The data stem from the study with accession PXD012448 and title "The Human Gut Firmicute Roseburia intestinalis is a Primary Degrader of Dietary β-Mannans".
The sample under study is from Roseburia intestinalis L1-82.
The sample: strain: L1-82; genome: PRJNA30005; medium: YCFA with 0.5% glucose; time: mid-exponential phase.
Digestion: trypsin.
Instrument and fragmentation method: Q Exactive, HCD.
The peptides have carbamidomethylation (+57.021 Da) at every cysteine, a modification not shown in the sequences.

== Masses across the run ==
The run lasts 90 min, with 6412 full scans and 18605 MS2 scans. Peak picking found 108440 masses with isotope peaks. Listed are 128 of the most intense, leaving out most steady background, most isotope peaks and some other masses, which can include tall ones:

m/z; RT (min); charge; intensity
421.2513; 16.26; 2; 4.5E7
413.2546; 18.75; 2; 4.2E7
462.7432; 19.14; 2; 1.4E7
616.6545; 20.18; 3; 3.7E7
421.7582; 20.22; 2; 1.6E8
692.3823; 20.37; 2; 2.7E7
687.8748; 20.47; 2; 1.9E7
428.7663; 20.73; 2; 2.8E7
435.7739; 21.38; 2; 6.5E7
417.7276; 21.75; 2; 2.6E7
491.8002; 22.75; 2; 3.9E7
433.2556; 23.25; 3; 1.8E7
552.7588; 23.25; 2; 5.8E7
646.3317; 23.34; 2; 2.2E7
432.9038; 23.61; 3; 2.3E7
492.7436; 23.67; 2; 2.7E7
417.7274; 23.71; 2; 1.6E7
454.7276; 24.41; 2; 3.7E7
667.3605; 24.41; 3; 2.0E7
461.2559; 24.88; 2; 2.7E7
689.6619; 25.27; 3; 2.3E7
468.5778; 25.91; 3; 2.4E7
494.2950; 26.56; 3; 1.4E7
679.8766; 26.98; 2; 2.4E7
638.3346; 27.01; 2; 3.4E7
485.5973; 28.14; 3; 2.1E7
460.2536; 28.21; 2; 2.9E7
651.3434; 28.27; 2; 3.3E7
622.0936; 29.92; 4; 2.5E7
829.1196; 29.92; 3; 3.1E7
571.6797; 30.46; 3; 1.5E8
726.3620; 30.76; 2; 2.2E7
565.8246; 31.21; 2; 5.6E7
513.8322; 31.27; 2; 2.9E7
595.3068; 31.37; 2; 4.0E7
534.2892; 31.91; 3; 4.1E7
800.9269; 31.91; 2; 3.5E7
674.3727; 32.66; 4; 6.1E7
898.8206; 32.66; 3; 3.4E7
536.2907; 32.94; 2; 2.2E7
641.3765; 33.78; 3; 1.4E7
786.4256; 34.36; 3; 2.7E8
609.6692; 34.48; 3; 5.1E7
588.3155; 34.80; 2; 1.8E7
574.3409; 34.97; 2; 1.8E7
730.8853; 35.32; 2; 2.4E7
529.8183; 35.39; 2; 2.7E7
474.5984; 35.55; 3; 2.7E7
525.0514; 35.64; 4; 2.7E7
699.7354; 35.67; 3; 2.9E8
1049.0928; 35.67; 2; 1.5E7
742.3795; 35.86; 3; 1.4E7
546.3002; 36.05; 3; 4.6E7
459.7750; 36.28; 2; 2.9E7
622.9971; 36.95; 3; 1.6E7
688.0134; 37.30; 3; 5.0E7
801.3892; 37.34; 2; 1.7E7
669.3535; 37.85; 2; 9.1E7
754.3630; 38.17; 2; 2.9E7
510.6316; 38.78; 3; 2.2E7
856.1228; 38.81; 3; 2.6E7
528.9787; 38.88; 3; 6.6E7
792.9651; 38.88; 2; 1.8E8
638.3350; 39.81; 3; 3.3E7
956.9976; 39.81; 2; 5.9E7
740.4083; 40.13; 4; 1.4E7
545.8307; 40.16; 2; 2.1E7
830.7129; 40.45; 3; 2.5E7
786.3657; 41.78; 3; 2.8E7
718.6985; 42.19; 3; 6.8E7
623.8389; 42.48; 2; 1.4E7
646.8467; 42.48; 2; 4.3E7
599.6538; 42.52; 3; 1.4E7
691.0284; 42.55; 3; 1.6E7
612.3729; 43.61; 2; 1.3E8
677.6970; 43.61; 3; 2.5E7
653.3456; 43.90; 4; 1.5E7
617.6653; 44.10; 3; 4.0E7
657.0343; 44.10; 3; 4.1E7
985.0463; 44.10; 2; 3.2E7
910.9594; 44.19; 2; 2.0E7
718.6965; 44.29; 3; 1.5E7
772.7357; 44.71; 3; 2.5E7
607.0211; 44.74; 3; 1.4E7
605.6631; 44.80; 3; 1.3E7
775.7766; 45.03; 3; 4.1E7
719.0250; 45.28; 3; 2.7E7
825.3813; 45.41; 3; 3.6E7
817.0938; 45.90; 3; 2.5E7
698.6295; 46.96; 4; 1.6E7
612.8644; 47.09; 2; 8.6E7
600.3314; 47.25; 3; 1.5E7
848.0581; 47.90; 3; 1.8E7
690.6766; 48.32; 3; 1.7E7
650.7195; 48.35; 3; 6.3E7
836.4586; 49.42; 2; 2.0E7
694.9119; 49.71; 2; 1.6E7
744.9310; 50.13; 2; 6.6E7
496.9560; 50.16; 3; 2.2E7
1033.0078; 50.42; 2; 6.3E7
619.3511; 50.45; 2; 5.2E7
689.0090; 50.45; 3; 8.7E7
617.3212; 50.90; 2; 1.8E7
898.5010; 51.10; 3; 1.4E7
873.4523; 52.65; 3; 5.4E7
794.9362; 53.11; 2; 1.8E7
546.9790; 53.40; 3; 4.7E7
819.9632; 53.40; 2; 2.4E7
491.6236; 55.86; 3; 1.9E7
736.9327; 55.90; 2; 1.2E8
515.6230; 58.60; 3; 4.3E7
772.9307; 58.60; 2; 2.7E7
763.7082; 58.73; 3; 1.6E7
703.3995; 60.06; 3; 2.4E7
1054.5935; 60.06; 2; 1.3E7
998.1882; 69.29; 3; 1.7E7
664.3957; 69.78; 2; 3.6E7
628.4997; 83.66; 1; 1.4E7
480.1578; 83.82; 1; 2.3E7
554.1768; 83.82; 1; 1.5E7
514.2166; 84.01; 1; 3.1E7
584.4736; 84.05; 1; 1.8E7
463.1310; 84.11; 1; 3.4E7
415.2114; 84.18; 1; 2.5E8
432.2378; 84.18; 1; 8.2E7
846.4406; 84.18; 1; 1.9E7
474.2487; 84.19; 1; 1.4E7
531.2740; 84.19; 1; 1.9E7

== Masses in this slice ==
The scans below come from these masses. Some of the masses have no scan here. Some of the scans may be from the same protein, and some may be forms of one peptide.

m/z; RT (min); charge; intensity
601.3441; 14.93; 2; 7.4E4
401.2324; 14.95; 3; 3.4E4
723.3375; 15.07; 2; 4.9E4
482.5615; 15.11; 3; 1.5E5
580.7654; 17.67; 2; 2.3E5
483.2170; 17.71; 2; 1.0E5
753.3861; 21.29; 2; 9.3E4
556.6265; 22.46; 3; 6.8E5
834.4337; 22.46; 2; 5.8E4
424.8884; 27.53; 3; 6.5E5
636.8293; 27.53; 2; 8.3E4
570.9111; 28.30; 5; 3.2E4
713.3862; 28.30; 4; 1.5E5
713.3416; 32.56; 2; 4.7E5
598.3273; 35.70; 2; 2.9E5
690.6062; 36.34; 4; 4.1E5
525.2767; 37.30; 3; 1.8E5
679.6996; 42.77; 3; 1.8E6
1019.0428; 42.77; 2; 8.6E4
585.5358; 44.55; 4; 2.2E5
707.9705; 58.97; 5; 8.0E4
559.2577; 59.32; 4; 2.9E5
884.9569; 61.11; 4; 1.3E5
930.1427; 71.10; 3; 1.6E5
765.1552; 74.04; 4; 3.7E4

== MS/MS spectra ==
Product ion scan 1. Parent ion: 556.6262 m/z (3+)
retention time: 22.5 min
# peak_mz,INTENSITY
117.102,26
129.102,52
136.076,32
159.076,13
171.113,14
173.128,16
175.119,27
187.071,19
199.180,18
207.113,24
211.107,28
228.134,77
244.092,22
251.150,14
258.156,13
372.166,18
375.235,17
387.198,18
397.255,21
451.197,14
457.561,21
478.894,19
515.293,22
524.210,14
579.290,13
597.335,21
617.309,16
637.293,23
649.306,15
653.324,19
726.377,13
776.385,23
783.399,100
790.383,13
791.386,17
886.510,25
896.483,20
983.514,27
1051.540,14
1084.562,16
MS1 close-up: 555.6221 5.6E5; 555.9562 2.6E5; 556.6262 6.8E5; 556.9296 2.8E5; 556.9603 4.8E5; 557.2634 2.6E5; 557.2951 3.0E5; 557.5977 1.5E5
Match: VQINETSIGEAEHLK
Conf.: 99%
Labelled peaks: 129.102 [y1-H2O], 211.107 [b2-NH3], 228.134 [b2], 397.255 [y3], 597.335 [y5], 726.377 [y6], 776.385 [y14-NH3²⁺], 783.399 [y7], 896.483 [y8], 983.514 [y9], 1084.562 [y10]

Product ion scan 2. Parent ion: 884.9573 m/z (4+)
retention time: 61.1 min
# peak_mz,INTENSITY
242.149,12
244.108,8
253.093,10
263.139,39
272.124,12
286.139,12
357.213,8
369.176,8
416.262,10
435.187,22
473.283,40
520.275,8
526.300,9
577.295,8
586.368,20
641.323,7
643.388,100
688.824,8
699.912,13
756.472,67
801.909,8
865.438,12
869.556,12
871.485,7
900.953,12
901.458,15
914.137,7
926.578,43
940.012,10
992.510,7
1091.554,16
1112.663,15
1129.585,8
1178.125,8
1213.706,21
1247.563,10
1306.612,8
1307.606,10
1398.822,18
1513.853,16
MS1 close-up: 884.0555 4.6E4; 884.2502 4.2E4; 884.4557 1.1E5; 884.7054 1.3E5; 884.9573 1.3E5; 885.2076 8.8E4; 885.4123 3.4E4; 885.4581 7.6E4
Match: YVGDITFTHFDNVFHDLN[Deamidated]GKTWGIIGLGAIGR as its M+2 isotope
Conf.: 90%
Labelled peaks: 242.149 [int(LGA)], 244.108 [int(WG)], 253.093 [int(HD)], 263.139 [b2], 272.124 [int(VGD)], 286.139 [int(GDI)], 416.262 [y4], 435.187 [b4], 473.283 [y5], 586.368 [y6], 643.388 [y7], 699.912 [y14²⁺], 756.472 [y8], 869.556 [y9], 871.485 [y17²⁺], 926.578 [y10], 940.012 [y18²⁺], 1091.554 [y30³⁺], 1112.663 [y11], 1213.706 [y12], 1398.822 [y14], 1513.853 [y15]

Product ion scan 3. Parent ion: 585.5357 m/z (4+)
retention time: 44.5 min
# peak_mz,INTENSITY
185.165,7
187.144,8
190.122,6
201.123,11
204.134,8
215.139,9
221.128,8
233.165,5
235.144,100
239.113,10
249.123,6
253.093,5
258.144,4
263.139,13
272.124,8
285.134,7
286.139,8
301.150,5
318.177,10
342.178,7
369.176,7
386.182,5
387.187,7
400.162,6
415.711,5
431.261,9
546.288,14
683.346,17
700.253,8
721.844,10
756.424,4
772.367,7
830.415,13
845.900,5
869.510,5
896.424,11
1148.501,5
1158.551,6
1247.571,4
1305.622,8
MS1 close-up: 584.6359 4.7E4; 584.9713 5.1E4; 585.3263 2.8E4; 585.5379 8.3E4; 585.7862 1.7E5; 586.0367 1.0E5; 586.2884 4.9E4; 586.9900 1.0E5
Match: YVGDITFTHFDNVFHDLNGK
Conf.: 99%
Labelled peaks: 187.144 [int(IT-CO)], 204.134 [y2], 215.139 [int(IT)], 221.128 [int(TF-CO)], 235.144 [a2], 239.113 [int(TH)], 249.123 [int(TF)], 253.093 [int(HD)], 263.139 [b2], 272.124 [int(VGD)], 285.134 [int(HF)], 286.139 [int(GDI)], 301.150 [y3-NH3], 318.177 [y3], 342.178 [y6²⁺], 386.182 [int(FTH)], 387.187 [int(GDIT)], 400.162 [int(HFD)], 415.711 [y7²⁺], 431.261 [y4], 546.288 [y5], 683.346 [y6], 721.844 [y12²⁺], 772.367 [y13²⁺], 830.415 [y7], 845.900 [y14²⁺], 896.424 [y15²⁺], 1158.551 [y10], 1305.622 [y11]

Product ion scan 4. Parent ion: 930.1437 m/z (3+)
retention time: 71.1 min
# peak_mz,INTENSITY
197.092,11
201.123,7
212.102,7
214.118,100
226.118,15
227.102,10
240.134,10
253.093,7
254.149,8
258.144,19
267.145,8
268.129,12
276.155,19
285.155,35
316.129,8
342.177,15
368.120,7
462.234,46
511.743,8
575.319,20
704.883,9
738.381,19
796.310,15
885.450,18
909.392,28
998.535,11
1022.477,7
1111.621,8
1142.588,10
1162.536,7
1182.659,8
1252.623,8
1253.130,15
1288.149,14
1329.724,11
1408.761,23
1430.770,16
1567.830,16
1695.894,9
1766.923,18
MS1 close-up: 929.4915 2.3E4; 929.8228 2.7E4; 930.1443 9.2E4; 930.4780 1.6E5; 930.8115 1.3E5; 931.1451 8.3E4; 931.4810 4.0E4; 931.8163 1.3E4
Match: NVAGYSTETVAQHTFALLFYLWEK
Conf.: 99%
Labelled peaks: 197.092 [b2-NH3], 201.123 [int(TV)], 214.118 [b2], 258.144 [y2-H2O], 267.145 [b3-H2O], 268.129 [b3-NH3], 276.155 [y2], 285.155 [b3], 316.129 [int(WE)], 342.177 [b4], 462.234 [y3], 575.319 [y4], 738.381 [y5], 885.450 [y6], 998.535 [y7], 1022.477 [b10], 1111.621 [y8], 1142.588 [y19²⁺], 1182.659 [y9], 1252.623 [y21²⁺], 1253.130 [y21²⁺ M+1], 1288.149 [y22²⁺], 1329.724 [y10], 1430.770 [y11], 1567.830 [y12], 1695.894 [y13], 1766.923 [y14]
Probably mixed in: HDDIEDAIIASVVPNVMHSLEGAIIK/3 at m/z 929.49, with 253.093 [b2], 368.120 [b3], 796.310 [b7], 909.392 [b8], 1408.761 [y13]

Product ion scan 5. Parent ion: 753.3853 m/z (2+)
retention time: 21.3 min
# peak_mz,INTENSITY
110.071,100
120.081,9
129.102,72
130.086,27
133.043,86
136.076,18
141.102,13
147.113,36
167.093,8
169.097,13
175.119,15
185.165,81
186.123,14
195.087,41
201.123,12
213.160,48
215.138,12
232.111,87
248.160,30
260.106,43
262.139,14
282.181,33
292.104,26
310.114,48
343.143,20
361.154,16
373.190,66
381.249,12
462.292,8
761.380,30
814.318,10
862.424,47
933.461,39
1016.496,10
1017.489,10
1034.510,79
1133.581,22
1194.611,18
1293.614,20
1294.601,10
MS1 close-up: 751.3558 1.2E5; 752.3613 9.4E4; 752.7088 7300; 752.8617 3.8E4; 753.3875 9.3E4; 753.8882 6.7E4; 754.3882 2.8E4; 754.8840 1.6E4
Match: LVCVTATGTNNLDK
Conf.: 99%
Labelled peaks: 129.102 [y1-H2O], 130.086 [y1-NH3], 133.043 [imm. C(cam)], 147.113 [y1], 185.165 [a2], 201.123 [int(VT)], 213.160 [b2], 232.111 [int(VC-CO)], 260.106 [int(VC)], 262.139 [y2], 343.143 [int(CVT-H2O)], 361.154 [int(CVT)], 373.190 [b3], 761.380 [y7], 862.424 [y8], 933.461 [y9], 1016.496 [y10-H2O], 1034.510 [y10], 1133.581 [y11], 1293.614 [y12]

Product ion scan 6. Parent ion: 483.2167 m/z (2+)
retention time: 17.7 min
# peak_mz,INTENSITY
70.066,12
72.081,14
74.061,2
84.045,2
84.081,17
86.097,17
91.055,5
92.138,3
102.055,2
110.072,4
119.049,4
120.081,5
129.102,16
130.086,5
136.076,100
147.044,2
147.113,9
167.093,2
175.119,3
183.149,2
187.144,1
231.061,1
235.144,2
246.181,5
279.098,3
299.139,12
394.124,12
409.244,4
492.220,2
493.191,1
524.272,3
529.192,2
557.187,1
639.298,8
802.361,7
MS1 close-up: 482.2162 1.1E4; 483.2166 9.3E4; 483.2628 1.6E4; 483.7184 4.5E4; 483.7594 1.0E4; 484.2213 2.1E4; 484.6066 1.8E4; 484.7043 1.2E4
Match: YYDDYVK
Conf.: 99%
Labelled peaks: 72.081 [imm. V], 84.081 [imm. K-NH3], 129.102 [y1-H2O], 130.086 [y1-NH3], 136.076 [imm. Y], 147.113 [y1], 231.061 [int(DD)], 246.181 [y2], 279.098 [int(YD)], 299.139 [a2], 394.124 [int(YDD)], 409.244 [y3], 493.191 [int(DDYV)], 524.272 [y4], 529.192 [a4], 557.187 [b4], 639.298 [y5], 802.361 [y6]

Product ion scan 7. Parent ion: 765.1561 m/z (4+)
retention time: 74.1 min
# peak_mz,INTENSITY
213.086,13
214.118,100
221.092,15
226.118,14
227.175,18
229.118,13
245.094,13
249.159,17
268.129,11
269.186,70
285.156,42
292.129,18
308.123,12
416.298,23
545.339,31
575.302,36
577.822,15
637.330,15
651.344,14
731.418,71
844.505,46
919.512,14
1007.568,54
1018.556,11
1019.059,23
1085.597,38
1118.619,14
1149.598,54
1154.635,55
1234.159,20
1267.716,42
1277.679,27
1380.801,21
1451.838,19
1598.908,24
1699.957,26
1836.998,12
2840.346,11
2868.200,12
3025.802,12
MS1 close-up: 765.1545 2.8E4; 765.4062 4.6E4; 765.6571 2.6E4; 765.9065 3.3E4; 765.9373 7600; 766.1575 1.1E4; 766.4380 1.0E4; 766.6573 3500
Compared with scan 4, this peptide measures about 269.19 Da heavier. Shared peaks include that scan's b2 and b3. Shifted by that mass: scan 4's y2 to 545.339 (y4 here), y3 to 731.418 (y5 here), y4 to 844.505 (y6 here), y5 to 1007.568 (y7 here), y6 to 1154.635 (y8 here).
Match: NVAGYSTETVAQHTFALLFYLWEKLR
Conf.: 99%
Labelled peaks: 214.118 [b2], 221.092 [int(GY)], 227.175 [int(LL)], 268.129 [b3-NH3], 285.156 [b3], 292.129 [int(AGY)], 308.123 [int(GYS)], 416.298 [y3], 545.339 [y4], 577.822 [y8²⁺], 731.418 [y5], 844.505 [y6], 1007.568 [y7], 1018.556 [y16²⁺], 1019.059 [y16²⁺ M+1], 1118.619 [y18²⁺], 1154.635 [y8], 1267.716 [y9], 1380.801 [y10], 1451.838 [y11], 1598.908 [y12], 1699.957 [y13]

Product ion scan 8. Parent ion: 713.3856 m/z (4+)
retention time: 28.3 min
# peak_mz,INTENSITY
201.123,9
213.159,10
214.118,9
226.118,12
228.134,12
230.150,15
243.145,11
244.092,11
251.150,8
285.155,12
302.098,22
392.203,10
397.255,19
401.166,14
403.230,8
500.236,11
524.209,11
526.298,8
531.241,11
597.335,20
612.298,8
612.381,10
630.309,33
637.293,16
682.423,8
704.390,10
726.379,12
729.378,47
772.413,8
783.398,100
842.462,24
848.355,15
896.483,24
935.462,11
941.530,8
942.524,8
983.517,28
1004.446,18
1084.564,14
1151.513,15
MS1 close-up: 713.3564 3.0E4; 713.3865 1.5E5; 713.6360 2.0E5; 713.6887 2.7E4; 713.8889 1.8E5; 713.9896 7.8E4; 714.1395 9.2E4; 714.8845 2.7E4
Against scan 1, this peptide measures about 1182.66 Da heavier. Recurring here: that scan's y3, y5, y6, y7, y8, y9 and y10.
Match: TKDADVVIVNKVQINETSIGEAEHLK
Conf.: 99%
Labelled peaks: 201.123 [int(SI)], 213.159 [int(VI)], 214.118 [int(VN)], 228.134 [int(VQ)], 230.150 [b2], 243.145 [int(NK)], 244.092 [int(NE)], 251.150 [int(HL)], 302.098 [int(DAD)], 392.203 [y7²⁺], 397.255 [y3], 401.166 [int(DADV)], 526.298 [y4], 531.241 [b5], 597.335 [y5], 612.298 [b6-H2O], 630.309 [b6], 726.379 [y6], 729.378 [b7], 783.398 [y7], 842.462 [b8], 896.483 [y8], 941.530 [b9], 983.517 [y9], 1084.564 [y10]

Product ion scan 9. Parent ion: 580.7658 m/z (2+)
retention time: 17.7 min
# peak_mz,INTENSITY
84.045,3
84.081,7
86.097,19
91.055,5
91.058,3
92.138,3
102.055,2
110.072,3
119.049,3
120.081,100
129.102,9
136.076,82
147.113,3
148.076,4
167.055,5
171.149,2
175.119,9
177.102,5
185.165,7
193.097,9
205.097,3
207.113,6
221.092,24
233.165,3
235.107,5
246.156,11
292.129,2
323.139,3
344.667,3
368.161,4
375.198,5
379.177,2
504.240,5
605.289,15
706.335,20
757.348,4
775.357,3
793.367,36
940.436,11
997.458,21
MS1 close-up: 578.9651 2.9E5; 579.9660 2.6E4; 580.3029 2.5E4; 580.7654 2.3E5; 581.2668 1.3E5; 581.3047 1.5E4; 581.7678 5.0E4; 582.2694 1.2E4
Match: YGFSTTEEAR
Conf.: 99%
Labelled peaks: 84.045 [imm. E-H2O], 102.055 [imm. E], 120.081 [imm. F], 136.076 [imm. Y], 175.119 [y1], 177.102 [int(GF-CO)], 193.097 [a2], 205.097 [int(GF)], 207.113 [int(FS-CO)], 221.092 [b2], 235.107 [int(FS)], 246.156 [y2], 292.129 [int(GFS)], 344.667 [y6-H2O²⁺], 368.161 [b3], 375.198 [y3], 504.240 [y4], 605.289 [y5], 706.335 [y6], 775.357 [y7-H2O], 793.367 [y7], 940.436 [y8], 997.458 [y9]

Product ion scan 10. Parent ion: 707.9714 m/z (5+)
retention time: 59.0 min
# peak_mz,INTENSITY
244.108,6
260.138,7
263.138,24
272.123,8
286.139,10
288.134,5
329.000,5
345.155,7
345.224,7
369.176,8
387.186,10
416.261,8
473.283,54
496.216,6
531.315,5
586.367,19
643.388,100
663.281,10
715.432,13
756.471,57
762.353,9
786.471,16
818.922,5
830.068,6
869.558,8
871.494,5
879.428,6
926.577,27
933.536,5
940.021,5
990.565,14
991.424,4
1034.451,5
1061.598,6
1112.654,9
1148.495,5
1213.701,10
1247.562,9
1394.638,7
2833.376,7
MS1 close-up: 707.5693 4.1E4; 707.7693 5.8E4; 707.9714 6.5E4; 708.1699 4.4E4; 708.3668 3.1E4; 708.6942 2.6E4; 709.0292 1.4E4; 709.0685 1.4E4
Match: YVGDITFTHFDNVFHDLN[Deamidated]GKTWGIIGLGAIGR as its M+1 isotope
Conf.: 60%
Other candidates: YVGDITFTHFDNVFHDLNGKTWGIIGLGAIGR as its M+2 isotope, probability 30%
Labelled peaks (top candidate): 244.108 [int(WG)], 260.138 [int(TW-CO)], 263.138 [b2], 272.123 [int(VGD)], 286.139 [int(GDI)], 288.134 [int(TW)], 345.155 [int(TWG)], 345.224 [y3], 387.186 [int(GDIT)], 416.261 [y4], 473.283 [y5], 586.367 [y6], 643.388 [y7], 756.471 [y8], 869.558 [y9], 879.428 [b8-H2O], 926.577 [y10], 1112.654 [y11], 1213.701 [y12]

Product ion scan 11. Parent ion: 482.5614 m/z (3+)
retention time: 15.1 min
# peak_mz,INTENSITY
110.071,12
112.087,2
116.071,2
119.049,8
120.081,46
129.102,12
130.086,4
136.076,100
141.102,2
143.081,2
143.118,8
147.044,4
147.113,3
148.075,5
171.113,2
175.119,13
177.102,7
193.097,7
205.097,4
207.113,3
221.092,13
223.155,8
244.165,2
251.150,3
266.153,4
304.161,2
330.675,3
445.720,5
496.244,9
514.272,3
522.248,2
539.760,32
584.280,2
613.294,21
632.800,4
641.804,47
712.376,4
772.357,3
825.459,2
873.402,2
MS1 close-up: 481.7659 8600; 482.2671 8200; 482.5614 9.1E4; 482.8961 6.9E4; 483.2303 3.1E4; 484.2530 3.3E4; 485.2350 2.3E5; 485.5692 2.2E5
Match: YGFSTTEEARER
Conf.: 99%
Labelled peaks: 112.087 [imm. R-NH3], 120.081 [imm. F], 136.076 [imm. Y], 175.119 [y1], 177.102 [int(GF-CO)], 193.097 [a2], 205.097 [int(GF)], 221.092 [b2], 266.153 [y4²⁺], 304.161 [y2], 330.675 [y5²⁺], 445.720 [y7²⁺], 496.244 [y8²⁺], 514.272 [y4-NH3], 539.760 [y9²⁺], 613.294 [y10²⁺], 632.800 [y11-H2O²⁺], 641.804 [y11²⁺], 772.357 [y6-NH3], 873.402 [y7-NH3]

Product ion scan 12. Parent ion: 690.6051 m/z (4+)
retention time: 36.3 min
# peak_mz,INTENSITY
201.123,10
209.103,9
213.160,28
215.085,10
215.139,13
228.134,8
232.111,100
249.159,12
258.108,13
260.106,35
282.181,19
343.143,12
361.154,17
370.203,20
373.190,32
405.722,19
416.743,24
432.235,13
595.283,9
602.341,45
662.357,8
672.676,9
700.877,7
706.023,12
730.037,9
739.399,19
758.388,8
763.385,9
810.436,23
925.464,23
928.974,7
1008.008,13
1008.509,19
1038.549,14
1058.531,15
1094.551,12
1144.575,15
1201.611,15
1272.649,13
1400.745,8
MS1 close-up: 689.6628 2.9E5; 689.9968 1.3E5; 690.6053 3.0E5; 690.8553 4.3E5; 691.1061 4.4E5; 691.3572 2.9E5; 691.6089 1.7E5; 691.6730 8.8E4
Relative to scan 5, this peptide measures about 1253.64 Da heavier. The peaks in common include that scan's b2 and b3. Shifted by that mass: that scan's y1 to 1400.745 (y12 here).
Match: LVCVTATGTNNLDKAYLDAHGIAWR
Conf.: 99%
Labelled peaks: 201.123 [int(VT)], 209.103 [int(AH)], 213.160 [b2], 228.134 [int(NL)], 232.111 [int(VC-CO)], 260.106 [int(VC)], 343.143 [int(CVT-H2O)], 361.154 [int(CVT)], 370.203 [y6²⁺], 373.190 [b3], 405.722 [y7²⁺], 432.235 [y3], 602.341 [y5], 700.877 [y12²⁺], 706.023 [y19³⁺], 739.399 [y6], 758.388 [y13²⁺], 763.385 [y21³⁺], 810.436 [y7], 925.464 [y8], 928.974 [y16²⁺], 1008.008 [y18²⁺], 1008.509 [y18²⁺ M+1], 1038.549 [y9], 1058.531 [y19²⁺], 1144.575 [y21²⁺], 1201.611 [y10], 1272.649 [y11], 1400.745 [y12]

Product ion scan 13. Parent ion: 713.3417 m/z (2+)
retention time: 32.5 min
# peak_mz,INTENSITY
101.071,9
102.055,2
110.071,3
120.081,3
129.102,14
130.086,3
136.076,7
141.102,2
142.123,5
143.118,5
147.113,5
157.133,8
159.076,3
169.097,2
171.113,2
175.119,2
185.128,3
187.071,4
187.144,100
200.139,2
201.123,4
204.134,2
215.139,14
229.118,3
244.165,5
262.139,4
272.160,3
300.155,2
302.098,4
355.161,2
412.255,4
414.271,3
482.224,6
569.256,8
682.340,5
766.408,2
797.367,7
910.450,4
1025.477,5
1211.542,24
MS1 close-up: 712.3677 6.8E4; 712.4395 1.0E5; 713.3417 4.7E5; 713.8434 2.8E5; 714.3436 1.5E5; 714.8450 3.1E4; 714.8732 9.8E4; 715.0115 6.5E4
Match: TIGEDIDLSGYDK
Conf.: 99%
Labelled peaks: 102.055 [imm. E], 129.102 [y1-H2O], 130.086 [y1-NH3], 136.076 [imm. Y], 143.118 [int(IG-CO)], 147.113 [y1], 159.076 [int(GE-CO)], 171.113 [int(IG)], 187.071 [int(GE)], 187.144 [a2], 201.123 [int(LS)], 215.139 [b2], 229.118 [int(DI)], 244.165 [a3], 262.139 [y2], 272.160 [b3], 300.155 [int(IGE)], 302.098 [int(GED)], 482.224 [y4], 569.256 [y5], 682.340 [y6], 797.367 [y7], 910.450 [y8], 1025.477 [y9], 1211.542 [y11]

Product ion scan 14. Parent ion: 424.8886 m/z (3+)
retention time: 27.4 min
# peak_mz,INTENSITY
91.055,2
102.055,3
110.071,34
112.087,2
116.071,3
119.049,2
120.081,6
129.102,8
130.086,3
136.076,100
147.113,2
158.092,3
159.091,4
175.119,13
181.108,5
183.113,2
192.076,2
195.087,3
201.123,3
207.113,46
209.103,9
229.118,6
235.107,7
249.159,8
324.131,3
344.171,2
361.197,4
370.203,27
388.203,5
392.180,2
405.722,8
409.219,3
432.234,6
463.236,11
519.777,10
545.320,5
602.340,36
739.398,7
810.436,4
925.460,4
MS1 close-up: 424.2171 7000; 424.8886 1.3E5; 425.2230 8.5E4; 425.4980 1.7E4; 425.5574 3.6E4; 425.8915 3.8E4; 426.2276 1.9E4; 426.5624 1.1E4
Against scan 12, the neutral mass is about 1486.75 Da lighter. Recurring here: scan 12's y3, y5, y6, y6²⁺, y7, y7²⁺ and y8.
Match: AYLDAHGIAWR
Conf.: 99%
Labelled peaks: 110.071 [imm. H], 112.087 [imm. R-NH3], 136.076 [imm. Y], 158.092 [y1-NH3], 159.091 [imm. W], 175.119 [y1], 181.108 [int(AH-CO)], 195.087 [int(HG)], 201.123 [int(LD-CO)], 207.113 [a2], 209.103 [int(AH)], 229.118 [int(LD)], 235.107 [b2], 324.131 [int(DAH)], 344.171 [y2-NH3], 361.197 [y2], 370.203 [y6²⁺], 392.180 [int(YLD)], 405.722 [y7²⁺], 432.234 [y3], 463.236 [y8²⁺], 519.777 [y9²⁺], 545.320 [y4], 602.340 [y5], 739.398 [y6], 810.436 [y7], 925.460 [y8]

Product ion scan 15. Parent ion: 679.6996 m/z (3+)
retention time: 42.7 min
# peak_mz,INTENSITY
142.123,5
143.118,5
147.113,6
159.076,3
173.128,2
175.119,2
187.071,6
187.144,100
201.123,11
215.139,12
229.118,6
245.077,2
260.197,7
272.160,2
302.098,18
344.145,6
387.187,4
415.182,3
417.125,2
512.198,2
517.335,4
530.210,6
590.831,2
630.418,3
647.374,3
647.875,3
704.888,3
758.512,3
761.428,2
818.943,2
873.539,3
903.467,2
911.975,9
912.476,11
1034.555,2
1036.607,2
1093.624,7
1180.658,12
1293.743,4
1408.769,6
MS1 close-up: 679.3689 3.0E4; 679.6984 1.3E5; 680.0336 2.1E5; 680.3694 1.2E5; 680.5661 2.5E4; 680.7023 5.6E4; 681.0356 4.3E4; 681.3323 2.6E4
Against scan 13, this peptide measures about 611.41 Da heavier. Shared peaks include scan 13's b2, b3 and y1. Moved by the same mass: that scan's y2 to 873.539 (y8 here), y4 to 1093.624 (y10 here), y5 to 1180.658 (y11 here), y6 to 1293.743 (y12 here), y7 to 1408.769 (y13 here).
Match: TIGEDIDLSGYDKLGTVIK
Conf.: 99%
Labelled peaks: 147.113 [y1], 159.076 [int(GT)], 173.128 [int(LS-CO)], 187.071 [int(GE)], 187.144 [a2], 201.123 [int(LS)], 215.139 [b2], 229.118 [int(DI)], 245.077 [int(ED)], 260.197 [y2], 272.160 [b3], 302.098 [int(GED)], 344.145 [int(DID)], 415.182 [int(IGED)], 517.335 [y5], 590.831 [y11²⁺], 630.418 [y6], 647.374 [y12²⁺], 647.875 [y12²⁺ M+1], 704.888 [y13²⁺], 758.512 [y7], 761.428 [y14²⁺], 818.943 [y15²⁺], 873.539 [y8], 903.467 [y17-NH3²⁺], 911.975 [y17²⁺], 912.476 [y17²⁺ M+1], 1036.607 [y9], 1093.624 [y10], 1180.658 [y11], 1293.743 [y12], 1408.769 [y13]

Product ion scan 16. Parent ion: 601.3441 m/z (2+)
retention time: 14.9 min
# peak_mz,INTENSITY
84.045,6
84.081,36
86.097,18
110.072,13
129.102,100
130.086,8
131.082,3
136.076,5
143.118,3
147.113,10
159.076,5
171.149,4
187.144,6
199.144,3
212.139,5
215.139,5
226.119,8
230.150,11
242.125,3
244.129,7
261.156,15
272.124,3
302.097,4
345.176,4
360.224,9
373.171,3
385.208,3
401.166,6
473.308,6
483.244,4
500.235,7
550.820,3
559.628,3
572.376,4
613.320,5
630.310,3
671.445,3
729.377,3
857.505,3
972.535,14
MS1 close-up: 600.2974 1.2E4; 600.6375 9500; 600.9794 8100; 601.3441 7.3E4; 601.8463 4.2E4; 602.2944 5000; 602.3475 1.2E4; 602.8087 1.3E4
Relative to scan 8, the neutral mass is about 1648.84 Da lighter. The peaks in common include that scan's b2, b6 and b7.
Match: TKDADVVIVNK
Conf.: 99%
Labelled peaks: 84.081 [imm. K-NH3], 86.097 [imm. L/I], 129.102 [y1-H2O], 130.086 [y1-NH3], 147.113 [y1], 212.139 [b2-H2O], 230.150 [b2], 244.129 [y2-NH3], 261.156 [y2], 302.097 [int(DAD)], 345.176 [b3], 360.224 [y3], 385.208 [int(ADVV)], 401.166 [int(DADV)], 473.308 [y4], 550.820 [y10²⁺], 572.376 [y5], 630.310 [b6], 671.445 [y6], 729.377 [b7], 857.505 [y8], 972.535 [y9]

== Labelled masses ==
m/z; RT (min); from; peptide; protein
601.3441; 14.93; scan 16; TKDADVVIVNK; 2-hydroxyacid dehydrogenase (A0AAQ2UFW5)
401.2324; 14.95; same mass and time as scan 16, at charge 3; TKDADVVIVNK; 2-hydroxyacid dehydrogenase (A0AAQ2UFW5)
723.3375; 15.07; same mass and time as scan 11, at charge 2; YGFSTTEEARER; 2-hydroxyacid dehydrogenase (A0AAQ2UFW5)
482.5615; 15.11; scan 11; YGFSTTEEARER; 2-hydroxyacid dehydrogenase (A0AAQ2UFW5)
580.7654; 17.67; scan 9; YGFSTTEEAR; 2-hydroxyacid dehydrogenase (A0AAQ2UFW5)
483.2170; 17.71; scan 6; YYDDYVK; 2-hydroxyacid dehydrogenase (A0AAQ2UFW5)
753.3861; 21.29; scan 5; LVCVTATGTNNLDK; 2-hydroxyacid dehydrogenase (A0AAQ2UFW5)
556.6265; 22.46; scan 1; VQINETSIGEAEHLK; 2-hydroxyacid dehydrogenase (A0AAQ2UFW5)
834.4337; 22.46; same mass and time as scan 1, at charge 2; VQINETSIGEAEHLK; 2-hydroxyacid dehydrogenase (A0AAQ2UFW5)
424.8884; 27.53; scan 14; AYLDAHGIAWR; 2-hydroxyacid dehydrogenase (A0AAQ2UFW5)
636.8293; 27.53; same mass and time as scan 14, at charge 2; AYLDAHGIAWR; 2-hydroxyacid dehydrogenase (A0AAQ2UFW5)
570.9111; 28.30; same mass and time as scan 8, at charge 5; TKDADVVIVNKVQINETSIGEAEHLK; 2-hydroxyacid dehydrogenase (A0AAQ2UFW5)
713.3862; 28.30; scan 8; TKDADVVIVNKVQINETSIGEAEHLK; 2-hydroxyacid dehydrogenase (A0AAQ2UFW5)
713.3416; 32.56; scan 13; TIGEDIDLSGYDK; 2-hydroxyacid dehydrogenase (A0AAQ2UFW5)
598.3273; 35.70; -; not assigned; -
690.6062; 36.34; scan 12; LVCVTATGTNNLDKAYLDAHGIAWR; 2-hydroxyacid dehydrogenase (A0AAQ2UFW5)
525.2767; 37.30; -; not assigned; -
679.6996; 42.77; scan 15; TIGEDIDLSGYDKLGTVIK; 2-hydroxyacid dehydrogenase (A0AAQ2UFW5)
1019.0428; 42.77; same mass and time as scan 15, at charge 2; TIGEDIDLSGYDKLGTVIK; 2-hydroxyacid dehydrogenase (A0AAQ2UFW5)
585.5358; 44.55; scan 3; YVGDITFTHFDNVFHDLNGK; 2-hydroxyacid dehydrogenase (A0AAQ2UFW5)
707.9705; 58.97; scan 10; YVGDITFTHFDNVFHDLN[Deamidated]GKTWGIIGLGAIGR as its M+1 isotope (uncertain); 2-hydroxyacid dehydrogenase (A0AAQ2UFW5)
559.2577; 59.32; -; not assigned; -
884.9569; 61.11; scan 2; YVGDITFTHFDNVFHDLN[Deamidated]GKTWGIIGLGAIGR as its M+2 isotope; 2-hydroxyacid dehydrogenase (A0AAQ2UFW5)
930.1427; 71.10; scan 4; NVAGYSTETVAQHTFALLFYLWEK; 2-hydroxyacid dehydrogenase (A0AAQ2UFW5)
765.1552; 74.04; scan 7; NVAGYSTETVAQHTFALLFYLWEKLR; 2-hydroxyacid dehydrogenase (A0AAQ2UFW5)

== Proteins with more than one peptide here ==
- Scans 1, 2, 3, 4, 5, 6, 7, 8, 9, 10, 11, 12, 13, 14, 15 and 16: 15 peptides of 2-hydroxyacid dehydrogenase (RIL182_03863, A0AAQ2UFW5). These scans cover residues 10-124 and 128-159 of its 314 residues.